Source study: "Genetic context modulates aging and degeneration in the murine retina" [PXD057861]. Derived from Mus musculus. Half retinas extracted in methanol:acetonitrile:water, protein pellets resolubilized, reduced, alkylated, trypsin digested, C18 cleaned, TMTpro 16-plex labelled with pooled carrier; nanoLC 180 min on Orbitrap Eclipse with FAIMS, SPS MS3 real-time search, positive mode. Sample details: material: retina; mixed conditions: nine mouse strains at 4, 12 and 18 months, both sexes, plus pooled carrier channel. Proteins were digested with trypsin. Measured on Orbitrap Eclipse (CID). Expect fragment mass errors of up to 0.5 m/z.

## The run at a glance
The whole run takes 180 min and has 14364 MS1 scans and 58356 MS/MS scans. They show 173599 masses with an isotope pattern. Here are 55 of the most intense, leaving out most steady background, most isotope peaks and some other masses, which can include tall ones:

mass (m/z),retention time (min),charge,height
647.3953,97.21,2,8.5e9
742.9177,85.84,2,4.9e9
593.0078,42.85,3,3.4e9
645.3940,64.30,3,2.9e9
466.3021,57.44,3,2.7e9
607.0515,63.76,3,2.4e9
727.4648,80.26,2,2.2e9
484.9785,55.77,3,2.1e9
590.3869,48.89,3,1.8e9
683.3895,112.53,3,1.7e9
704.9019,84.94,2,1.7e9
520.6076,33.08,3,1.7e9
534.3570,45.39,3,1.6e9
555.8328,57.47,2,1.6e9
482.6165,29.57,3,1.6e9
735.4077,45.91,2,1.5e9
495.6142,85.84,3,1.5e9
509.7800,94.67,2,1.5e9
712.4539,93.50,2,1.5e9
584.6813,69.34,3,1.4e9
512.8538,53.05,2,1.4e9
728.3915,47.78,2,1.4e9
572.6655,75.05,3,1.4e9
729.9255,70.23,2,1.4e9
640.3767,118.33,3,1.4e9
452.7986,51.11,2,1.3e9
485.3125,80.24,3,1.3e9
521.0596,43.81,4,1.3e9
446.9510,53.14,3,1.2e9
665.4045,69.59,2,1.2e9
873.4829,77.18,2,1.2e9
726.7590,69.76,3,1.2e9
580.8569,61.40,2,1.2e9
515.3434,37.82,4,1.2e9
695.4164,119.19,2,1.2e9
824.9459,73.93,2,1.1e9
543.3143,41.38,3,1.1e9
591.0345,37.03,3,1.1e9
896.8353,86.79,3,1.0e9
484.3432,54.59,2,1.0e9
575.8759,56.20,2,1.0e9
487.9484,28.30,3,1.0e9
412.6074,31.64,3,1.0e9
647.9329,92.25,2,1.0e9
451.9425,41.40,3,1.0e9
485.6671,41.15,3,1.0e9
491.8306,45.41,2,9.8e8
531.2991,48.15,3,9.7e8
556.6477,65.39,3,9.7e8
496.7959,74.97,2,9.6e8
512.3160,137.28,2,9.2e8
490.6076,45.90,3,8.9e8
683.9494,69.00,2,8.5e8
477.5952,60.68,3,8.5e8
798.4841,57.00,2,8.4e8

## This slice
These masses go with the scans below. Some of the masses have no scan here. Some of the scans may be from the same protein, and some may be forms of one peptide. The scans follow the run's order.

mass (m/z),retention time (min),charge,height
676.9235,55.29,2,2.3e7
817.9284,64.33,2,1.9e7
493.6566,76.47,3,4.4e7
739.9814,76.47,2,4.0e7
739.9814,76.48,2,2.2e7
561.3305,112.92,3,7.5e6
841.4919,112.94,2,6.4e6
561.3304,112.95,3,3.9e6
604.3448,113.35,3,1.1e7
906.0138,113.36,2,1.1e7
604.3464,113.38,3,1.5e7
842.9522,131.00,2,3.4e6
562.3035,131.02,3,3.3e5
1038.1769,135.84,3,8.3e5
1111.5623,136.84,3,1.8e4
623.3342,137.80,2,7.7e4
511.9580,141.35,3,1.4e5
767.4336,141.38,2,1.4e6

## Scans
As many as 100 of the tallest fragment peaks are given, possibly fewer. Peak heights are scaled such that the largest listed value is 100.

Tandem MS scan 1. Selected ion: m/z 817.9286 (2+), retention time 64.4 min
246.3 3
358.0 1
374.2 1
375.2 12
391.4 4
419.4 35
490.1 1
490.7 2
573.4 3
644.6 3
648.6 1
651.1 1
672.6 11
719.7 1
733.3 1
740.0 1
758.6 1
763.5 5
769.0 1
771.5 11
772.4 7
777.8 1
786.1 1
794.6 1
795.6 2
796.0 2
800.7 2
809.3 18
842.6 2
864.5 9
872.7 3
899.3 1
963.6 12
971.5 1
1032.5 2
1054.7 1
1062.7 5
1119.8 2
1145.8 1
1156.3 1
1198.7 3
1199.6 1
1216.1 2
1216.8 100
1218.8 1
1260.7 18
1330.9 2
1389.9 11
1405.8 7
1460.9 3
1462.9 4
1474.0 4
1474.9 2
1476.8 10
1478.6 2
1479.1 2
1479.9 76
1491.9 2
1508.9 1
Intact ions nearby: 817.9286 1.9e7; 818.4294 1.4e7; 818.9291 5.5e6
Fragment assignments: 246.3 y2; 375.2 y3; 391.4 a1; 419.4 b1; 573.4 b3; 644.6 a4; 672.6 b4; 763.5 y6; 771.5 b5; 772.4 b5 M+1; 809.3 parent-H2O²⁺; 864.5 y7; 872.7 b6; 963.6 y8; 1062.7 y9; 1119.8 y10; 1145.8 b8; 1198.7 y11-H2O; 1216.8 y11; 1260.7 b9; 1389.9 b10; 1460.9 b11
Call: [+304.2071]-NPGVVTC[+57.0215]LDEAR (prob. 99%)

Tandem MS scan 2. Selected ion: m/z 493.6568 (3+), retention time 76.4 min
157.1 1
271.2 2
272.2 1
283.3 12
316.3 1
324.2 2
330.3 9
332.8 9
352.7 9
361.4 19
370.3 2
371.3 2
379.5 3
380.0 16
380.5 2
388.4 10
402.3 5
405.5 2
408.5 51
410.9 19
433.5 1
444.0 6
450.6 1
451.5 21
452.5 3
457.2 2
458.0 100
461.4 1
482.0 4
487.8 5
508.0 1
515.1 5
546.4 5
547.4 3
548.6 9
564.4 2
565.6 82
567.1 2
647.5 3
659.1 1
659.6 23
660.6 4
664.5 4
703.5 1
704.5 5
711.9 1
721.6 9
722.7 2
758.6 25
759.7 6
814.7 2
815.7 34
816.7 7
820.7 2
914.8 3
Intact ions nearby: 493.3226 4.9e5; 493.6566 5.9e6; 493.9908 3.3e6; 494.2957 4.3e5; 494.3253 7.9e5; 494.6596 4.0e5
Fragment assignments: 283.3 y2²⁺; 330.3 b3²⁺; 332.8 y3²⁺; 361.4 y4²⁺; 380.0 b4²⁺; 405.5 a1; 408.5 b5²⁺; 410.9 y5²⁺; 451.5 y1; 452.5 y1 M+1; 458.0 b6²⁺; 487.8 parent-H2O³⁺; 546.4 b2; 565.6 y2; 647.5 y3-NH3; 659.6 b3; 660.6 b3 M+1; 664.5 y3; 704.5 y4-NH3; 721.6 y4; 722.7 y4 M+1; 758.6 b4; 759.7 b4 M+1; 815.7 b5; 816.7 b5 M+1; 820.7 y5; 914.8 b6
Call: [+304.2071]-QLIVGVNK[+304.2071] (prob. 98%)

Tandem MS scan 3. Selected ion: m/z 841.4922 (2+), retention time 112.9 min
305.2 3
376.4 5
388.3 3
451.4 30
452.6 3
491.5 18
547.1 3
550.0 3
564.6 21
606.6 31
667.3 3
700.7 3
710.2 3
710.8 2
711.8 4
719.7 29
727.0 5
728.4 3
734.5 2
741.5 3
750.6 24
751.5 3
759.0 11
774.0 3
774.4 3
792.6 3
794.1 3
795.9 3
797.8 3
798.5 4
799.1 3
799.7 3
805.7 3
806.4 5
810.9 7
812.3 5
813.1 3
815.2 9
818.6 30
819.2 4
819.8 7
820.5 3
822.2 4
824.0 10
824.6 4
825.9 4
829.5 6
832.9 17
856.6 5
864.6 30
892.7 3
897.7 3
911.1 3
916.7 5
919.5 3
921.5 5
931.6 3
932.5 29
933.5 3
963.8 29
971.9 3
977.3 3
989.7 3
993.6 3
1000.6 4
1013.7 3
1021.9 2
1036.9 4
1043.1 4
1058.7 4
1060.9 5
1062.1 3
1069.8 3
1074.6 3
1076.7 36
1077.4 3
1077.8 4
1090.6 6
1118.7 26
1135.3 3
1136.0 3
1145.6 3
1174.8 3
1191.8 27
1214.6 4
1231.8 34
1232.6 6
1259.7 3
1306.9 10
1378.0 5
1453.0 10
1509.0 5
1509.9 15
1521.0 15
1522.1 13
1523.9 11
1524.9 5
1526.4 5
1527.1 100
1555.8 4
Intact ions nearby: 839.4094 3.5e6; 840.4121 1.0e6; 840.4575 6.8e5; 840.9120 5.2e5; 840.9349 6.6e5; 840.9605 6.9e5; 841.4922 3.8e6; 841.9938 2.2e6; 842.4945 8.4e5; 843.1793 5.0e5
Fragment assignments: 376.4 b1; 451.4 y1; 452.6 y1 M+1; 491.5 b2; 564.6 y2; 606.6 b3; 750.6 y3; 751.5 y3 M+1; 818.6 b5; 832.9 parent-H2O²⁺; 864.6 y4; 932.5 b6; 933.5 b6 M+1; 963.8 y5; 1076.7 y6; 1118.7 b7; 1174.8 y7-NH3; 1191.8 y7; 1231.8 b8; 1232.6 b8 M+1; 1306.9 y8
Call: [+304.2071]-ADDIVNWLK[+304.2071] (prob. 99%)

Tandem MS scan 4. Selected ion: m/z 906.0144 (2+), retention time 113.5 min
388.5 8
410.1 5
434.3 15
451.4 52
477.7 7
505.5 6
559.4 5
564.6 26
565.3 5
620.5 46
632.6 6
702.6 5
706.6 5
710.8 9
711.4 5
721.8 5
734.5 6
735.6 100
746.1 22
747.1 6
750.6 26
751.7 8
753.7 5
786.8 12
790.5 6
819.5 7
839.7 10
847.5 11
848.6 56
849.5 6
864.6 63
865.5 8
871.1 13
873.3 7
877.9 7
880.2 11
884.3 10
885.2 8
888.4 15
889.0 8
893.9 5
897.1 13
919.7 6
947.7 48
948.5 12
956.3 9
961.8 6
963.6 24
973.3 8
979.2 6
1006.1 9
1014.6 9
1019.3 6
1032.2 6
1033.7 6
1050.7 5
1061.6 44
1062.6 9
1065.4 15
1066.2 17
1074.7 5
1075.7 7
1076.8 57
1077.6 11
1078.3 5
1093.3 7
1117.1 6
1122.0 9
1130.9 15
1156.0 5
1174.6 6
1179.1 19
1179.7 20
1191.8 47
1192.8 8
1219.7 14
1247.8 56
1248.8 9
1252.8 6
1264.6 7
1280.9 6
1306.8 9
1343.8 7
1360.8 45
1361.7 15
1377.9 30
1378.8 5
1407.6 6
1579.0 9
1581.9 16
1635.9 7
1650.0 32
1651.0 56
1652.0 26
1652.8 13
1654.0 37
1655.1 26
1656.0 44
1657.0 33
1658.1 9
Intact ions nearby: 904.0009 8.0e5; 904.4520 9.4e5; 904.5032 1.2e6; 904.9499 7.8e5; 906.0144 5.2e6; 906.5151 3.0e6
Compared with scan 3, this peptide measures about 129.04 Da heavier. Recurring here: that scan's y1, y2, y3, y4, y5, y6, y7 and y8. Moved by the same mass: scan 3's b1 to 505.5 (b2 here), b2 to 620.5 (b3 here), b3 to 735.6 (b4 here), b5 to 947.7 (b6 here), b6 to 1061.6 (b7 here).
Fragment assignments: 434.3 b1; 451.4 y1; 505.5 b2; 564.6 y2; 620.5 b3; 735.6 b4; 750.6 y3; 751.7 y3 M+1; 847.5 y4-NH3; 848.6 b5; 849.5 b5 M+1; 864.6 y4; 865.5 y4 M+1; 897.1 parent-H2O²⁺; 919.7 a6; 947.7 b6; 948.5 b6 M+1; 963.6 y5; 1033.7 a7; 1061.6 b7; 1062.6 b7 M+1; 1076.8 y6; 1077.6 y6 M+1; 1191.8 y7; 1192.8 y7 M+1; 1247.8 b8; 1248.8 b8 M+1; 1306.8 y8; 1343.8 b9-NH3; 1360.8 b9; 1361.7 b9 M+1; 1377.9 y9; 1378.8 y9 M+1
Call: [+304.2071]-EADDIVNWLK[+304.2071] (prob. 99%)

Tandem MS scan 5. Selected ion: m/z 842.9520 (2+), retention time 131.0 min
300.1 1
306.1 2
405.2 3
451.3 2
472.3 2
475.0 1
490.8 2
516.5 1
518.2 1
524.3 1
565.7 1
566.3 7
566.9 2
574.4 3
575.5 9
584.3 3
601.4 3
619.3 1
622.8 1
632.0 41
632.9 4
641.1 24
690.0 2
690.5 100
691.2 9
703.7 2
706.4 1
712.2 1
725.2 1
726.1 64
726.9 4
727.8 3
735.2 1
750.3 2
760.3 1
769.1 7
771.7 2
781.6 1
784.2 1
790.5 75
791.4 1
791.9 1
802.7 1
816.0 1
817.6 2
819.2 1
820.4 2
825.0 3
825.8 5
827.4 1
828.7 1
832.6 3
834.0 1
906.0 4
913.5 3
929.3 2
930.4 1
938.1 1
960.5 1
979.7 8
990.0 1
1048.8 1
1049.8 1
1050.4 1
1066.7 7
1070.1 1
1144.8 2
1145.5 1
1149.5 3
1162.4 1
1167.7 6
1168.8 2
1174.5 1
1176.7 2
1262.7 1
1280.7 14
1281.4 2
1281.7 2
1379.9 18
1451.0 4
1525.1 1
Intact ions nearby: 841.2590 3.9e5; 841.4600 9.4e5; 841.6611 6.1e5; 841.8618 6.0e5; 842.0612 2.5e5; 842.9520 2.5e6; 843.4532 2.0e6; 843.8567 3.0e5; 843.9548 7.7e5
Fragment assignments: 405.2 y4; 574.4 b3; 601.4 y6-H2O; 832.6 b5; 979.7 b6; 1066.7 b7; 1167.7 b8; 1168.8 b8 M+1; 1280.7 b9; 1379.9 b10; 1451.0 b11
Call: [+304.2071]-IGVEEFSTLVAES (prob. 90%)

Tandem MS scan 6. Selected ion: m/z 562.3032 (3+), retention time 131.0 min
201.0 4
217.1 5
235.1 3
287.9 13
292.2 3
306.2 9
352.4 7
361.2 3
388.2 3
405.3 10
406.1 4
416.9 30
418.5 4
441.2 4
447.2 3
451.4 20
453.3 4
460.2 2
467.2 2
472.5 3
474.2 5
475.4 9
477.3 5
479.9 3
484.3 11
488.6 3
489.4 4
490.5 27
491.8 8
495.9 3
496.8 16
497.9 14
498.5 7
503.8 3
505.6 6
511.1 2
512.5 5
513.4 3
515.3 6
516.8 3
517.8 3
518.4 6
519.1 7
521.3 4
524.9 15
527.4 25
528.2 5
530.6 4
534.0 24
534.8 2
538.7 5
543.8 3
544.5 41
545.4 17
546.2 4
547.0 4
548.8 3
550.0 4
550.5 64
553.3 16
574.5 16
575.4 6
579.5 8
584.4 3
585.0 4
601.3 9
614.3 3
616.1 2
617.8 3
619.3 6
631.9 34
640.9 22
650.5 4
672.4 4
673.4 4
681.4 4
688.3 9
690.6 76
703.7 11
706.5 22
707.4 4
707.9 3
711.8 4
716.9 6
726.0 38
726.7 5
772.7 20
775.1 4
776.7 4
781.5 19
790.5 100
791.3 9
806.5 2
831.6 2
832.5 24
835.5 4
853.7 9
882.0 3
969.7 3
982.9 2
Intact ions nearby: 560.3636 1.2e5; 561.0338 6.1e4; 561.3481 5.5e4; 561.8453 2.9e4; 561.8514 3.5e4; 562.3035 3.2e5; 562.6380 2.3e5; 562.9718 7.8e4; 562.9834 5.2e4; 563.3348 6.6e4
Same neutral mass as scan 5, in a different charge state and at about the same time. The peaks in common include that scan's b3, b5 and y4.
Fragment assignments: 235.1 y2; 306.2 y3; 405.3 y4; 418.5 b1; 475.4 b2; 490.5 b6²⁺; 518.4 y5; 524.9 b7-H2O²⁺; 534.0 b7²⁺; 574.5 b3; 575.4 b3 M+1; 619.3 y6; 631.9 b9-H2O²⁺; 640.9 b9²⁺; 690.6 b10²⁺; 703.7 b4; 706.5 y7; 707.4 y7 M+1; 726.0 b11²⁺; 781.5 b12-H2O²⁺; 790.5 b12²⁺; 832.5 b5; 853.7 y8
Call: [+304.2071]-IGVEEFSTLVAES (prob. 90%)

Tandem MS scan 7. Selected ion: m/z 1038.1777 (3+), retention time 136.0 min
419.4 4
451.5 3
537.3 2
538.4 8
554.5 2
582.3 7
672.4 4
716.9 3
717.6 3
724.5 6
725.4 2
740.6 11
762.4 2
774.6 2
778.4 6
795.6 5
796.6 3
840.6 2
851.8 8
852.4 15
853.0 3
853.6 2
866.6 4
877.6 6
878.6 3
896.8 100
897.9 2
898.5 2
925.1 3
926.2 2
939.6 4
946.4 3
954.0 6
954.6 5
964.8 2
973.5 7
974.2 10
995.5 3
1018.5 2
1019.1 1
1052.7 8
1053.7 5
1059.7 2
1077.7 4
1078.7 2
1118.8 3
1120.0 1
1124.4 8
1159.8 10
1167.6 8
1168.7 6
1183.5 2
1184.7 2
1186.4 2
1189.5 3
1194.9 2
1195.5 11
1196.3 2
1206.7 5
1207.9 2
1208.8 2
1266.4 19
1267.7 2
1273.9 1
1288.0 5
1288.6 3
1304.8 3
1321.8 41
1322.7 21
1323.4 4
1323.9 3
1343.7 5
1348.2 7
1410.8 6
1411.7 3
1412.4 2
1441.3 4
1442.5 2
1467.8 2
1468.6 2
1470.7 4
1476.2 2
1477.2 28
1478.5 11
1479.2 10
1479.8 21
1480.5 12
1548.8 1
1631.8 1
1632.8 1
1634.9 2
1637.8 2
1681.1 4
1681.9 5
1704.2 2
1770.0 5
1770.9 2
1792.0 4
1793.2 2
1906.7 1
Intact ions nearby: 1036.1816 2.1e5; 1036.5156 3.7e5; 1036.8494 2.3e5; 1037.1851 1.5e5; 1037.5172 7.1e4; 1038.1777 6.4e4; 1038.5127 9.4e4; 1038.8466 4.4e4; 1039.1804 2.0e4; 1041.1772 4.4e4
Fragment assignments: 419.4 b1; 451.5 y1; 538.4 y2; 554.5 a2; 582.3 b2; 716.9 y9²⁺; 724.5 y3; 725.4 y3 M+1; 795.6 y4; 796.6 y4 M+1; 866.6 y5; 877.6 b5; 878.6 b5 M+1; 896.8 y12²⁺; 1052.7 y6; 1053.7 y6 M+1; 1077.7 b7; 1078.7 b7 M+1; 1118.8 y16²⁺; 1159.8 b17²⁺; 1189.5 y7; 1195.5 b18²⁺; 1206.7 b8; 1266.4 y19²⁺; 1321.8 b9; 1322.7 b9 M+1; 1792.0 y12
Call: [+304.2071]-NYPVVSIEDPFDQDDWAAWSK[+304.2071] plus a sodium ion in place of a proton (+21.982 Da), site not determined (prob. 90%)

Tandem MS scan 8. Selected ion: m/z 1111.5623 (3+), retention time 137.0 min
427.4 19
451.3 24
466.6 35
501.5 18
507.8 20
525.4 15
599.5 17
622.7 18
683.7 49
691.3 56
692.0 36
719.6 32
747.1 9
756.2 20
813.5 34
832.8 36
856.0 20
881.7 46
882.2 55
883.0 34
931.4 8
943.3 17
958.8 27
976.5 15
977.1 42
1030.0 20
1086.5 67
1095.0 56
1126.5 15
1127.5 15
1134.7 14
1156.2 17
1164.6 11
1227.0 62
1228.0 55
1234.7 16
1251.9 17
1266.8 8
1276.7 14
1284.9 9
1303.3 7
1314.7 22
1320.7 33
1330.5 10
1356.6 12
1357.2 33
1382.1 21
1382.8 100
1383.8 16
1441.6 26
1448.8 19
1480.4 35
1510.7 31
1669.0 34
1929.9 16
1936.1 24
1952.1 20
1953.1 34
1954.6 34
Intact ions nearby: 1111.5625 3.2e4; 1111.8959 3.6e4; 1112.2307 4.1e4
Fragment assignments: 451.3 y1; 599.5 y7²⁺; 622.7 b3; 719.6 b4; 756.2 y10²⁺; 832.8 b5; 881.7 y4; 943.3 y13²⁺; 958.8 b7-H2O; 976.5 b15²⁺ or b7; 1086.5 y16²⁺; 1126.5 y6; 1134.7 a8; 1227.0 b20²⁺; 1276.7 b9; 1284.9 y8; 1356.6 y21²⁺; 1441.6 b23²⁺; 1448.8 b11; 1510.7 y10; 1952.1 b15
Call: [+304.2071]-AFVPISGWNGDNM[+15.9949]LEPSANMPWFK[+304.2071] (prob. 98%)

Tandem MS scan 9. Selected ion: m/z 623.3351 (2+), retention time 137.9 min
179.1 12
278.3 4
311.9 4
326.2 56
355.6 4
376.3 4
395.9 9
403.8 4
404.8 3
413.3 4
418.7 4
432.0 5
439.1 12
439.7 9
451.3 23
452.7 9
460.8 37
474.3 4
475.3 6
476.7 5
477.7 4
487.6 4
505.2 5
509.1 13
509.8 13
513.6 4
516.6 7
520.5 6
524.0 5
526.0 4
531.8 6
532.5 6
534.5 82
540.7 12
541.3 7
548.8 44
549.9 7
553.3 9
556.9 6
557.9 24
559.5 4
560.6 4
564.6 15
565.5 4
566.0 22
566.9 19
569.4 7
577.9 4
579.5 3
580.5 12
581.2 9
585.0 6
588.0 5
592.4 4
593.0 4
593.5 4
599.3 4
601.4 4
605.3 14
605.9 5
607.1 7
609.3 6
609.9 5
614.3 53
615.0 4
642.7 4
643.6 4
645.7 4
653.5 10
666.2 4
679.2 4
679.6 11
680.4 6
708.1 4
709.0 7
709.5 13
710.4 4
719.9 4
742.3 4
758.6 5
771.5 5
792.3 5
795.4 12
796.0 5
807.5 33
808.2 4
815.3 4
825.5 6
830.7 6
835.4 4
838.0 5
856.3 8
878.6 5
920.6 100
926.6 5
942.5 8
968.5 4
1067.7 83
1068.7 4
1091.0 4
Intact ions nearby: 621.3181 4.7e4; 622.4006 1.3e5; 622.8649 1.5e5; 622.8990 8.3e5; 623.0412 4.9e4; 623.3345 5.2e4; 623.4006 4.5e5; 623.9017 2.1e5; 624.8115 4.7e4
Fragment assignments: 179.1 y1; 326.2 y2; 439.1 y3; 475.3 b2; 614.3 parent-H2O²⁺; 679.6 b4; 680.4 b4 M+1; 771.5 y6; 807.5 b5; 920.6 b6; 1067.7 b7; 1068.7 b7 M+1
Call: [+304.2071]-GLFGQLFC[+57.0215] (prob. 95%)

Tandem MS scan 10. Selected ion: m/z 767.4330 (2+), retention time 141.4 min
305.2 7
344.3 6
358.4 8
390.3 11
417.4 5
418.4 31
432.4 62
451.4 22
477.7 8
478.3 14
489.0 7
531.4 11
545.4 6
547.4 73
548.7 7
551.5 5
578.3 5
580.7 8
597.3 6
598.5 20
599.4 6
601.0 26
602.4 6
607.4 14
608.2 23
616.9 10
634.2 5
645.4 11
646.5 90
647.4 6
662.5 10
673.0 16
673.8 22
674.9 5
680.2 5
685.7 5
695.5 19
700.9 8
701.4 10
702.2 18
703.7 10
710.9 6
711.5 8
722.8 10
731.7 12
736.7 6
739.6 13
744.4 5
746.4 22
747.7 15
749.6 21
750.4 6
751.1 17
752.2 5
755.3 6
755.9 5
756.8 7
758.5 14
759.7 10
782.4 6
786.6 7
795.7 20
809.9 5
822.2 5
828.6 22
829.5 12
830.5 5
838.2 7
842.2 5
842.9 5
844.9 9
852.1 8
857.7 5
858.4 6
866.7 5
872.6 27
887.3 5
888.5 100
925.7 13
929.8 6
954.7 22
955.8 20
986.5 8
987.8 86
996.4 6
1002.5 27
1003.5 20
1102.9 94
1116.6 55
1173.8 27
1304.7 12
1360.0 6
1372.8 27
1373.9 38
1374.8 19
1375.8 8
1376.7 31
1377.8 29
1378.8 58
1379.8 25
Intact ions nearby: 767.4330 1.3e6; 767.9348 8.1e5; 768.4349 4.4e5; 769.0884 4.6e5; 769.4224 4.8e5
Fragment assignments: 344.3 y2-NH3; 390.3 a1; 418.4 b1; 432.4 y3; 531.4 b2; 547.4 y4; 645.4 y5-NH3; 646.5 b3; 647.4 b3 M+1; 662.5 y5; 731.7 a4; 872.6 b5; 888.5 y7; 986.5 y8-NH3; 987.8 b6; 1102.9 b7; 1116.6 y9; 1173.8 b8; 1360.0 b9
Call: [+304.2071]-ILDLIDDAWR (prob. 99%)

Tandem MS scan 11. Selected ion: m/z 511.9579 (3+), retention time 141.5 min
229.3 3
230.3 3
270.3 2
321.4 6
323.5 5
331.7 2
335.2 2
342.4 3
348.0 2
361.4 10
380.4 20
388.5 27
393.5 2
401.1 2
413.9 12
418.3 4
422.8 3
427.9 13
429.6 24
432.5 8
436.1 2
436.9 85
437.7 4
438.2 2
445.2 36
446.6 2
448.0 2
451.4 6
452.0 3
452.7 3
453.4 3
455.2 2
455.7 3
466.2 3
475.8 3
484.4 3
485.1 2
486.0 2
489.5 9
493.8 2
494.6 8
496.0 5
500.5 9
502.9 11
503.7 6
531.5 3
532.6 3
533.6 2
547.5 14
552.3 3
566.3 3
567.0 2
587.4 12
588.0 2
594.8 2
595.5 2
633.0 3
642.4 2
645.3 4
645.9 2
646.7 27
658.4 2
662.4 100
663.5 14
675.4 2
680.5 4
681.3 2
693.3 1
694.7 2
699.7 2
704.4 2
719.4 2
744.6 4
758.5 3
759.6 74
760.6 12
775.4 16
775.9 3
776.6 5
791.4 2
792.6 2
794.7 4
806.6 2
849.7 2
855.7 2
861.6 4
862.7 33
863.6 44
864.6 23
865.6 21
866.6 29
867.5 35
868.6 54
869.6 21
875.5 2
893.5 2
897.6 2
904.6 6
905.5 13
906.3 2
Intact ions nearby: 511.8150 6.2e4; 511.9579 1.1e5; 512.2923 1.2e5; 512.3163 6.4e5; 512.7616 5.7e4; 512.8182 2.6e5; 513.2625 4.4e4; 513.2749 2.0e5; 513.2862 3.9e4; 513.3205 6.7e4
The same neutral mass as scan 10, at another charge and at about the same time. The peaks in common include scan 10's b2, b3, y3, y4 and y5.
Fragment assignments: 361.4 y2; 388.5 y6²⁺; 427.9 b5-H2O²⁺; 432.5 y3; 436.9 b5²⁺; 445.2 y7²⁺; 494.6 b6²⁺; 531.5 b2; 547.5 y4; 587.4 b8²⁺; 646.7 b3; 662.4 y5; 663.5 y5 M+1; 759.6 b4; 760.6 b4 M+1; 775.4 y6
Call: [+304.2071]-ILDLIDDAWR (prob. 99%)

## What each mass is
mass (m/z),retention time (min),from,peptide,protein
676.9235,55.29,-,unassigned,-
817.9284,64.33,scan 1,[+304.2071]-NPGVVTC[+57.0215]LDEAR,Uba1
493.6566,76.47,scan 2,[+304.2071]-QLIVGVNK[+304.2071],Eef1a1 (or a close relative)
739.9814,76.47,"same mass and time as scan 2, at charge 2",[+304.2071]-QLIVGVNK[+304.2071],Eef1a1 (or a close relative)
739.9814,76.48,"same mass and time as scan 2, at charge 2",[+304.2071]-QLIVGVNK[+304.2071],Eef1a1 (or a close relative)
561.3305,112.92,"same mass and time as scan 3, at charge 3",[+304.2071]-ADDIVNWLK[+304.2071],P4hb
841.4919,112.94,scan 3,[+304.2071]-ADDIVNWLK[+304.2071],P4hb
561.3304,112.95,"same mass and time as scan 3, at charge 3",[+304.2071]-ADDIVNWLK[+304.2071],P4hb
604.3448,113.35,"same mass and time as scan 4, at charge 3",[+304.2071]-EADDIVNWLK[+304.2071],P4hb
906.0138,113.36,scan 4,[+304.2071]-EADDIVNWLK[+304.2071],P4hb
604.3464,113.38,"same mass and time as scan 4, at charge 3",[+304.2071]-EADDIVNWLK[+304.2071],P4hb
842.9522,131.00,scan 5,[+304.2071]-IGVEEFSTLVAES,Pvalb
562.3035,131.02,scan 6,[+304.2071]-IGVEEFSTLVAES,Pvalb
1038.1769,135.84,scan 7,[+304.2071]-NYPVVSIEDPFDQDDWAAWSK[+304.2071] with a sodium ion in place of a proton (+21.982 Da); the site is not settled,Eno2
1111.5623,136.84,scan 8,[+304.2071]-AFVPISGWNGDNM[+15.9949]LEPSANMPWFK[+304.2071],Eef1a1
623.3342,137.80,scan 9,[+304.2071]-GLFGQLFC[+57.0215],Uba1
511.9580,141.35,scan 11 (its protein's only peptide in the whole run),[+304.2071]-ILDLIDDAWR,Anapc13 (rests on one peptide)
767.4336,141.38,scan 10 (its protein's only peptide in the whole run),[+304.2071]-ILDLIDDAWR,Anapc13 (rests on one peptide)

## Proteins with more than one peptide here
- Scans 1 and 9: 2 peptides of Ubiquitin-like modifier-activating enzyme 1 (Uba1, Q02053). These scans cover residues 193-200 and 228-239 of its 1058 residues.
- Scans 2 and 8: 2 peptides of Elongation factor 1-alpha 1 (Eef1a1, P10126). These scans cover residues 147-154 and 189-212 of its 462 residues. 1 of the peptides could also come from a close relative.
- Scans 3 and 4: 2 peptides of Protein disulfide-isomerase (P4hb, P09103). These scans cover residues 123-132 of its 509 residues.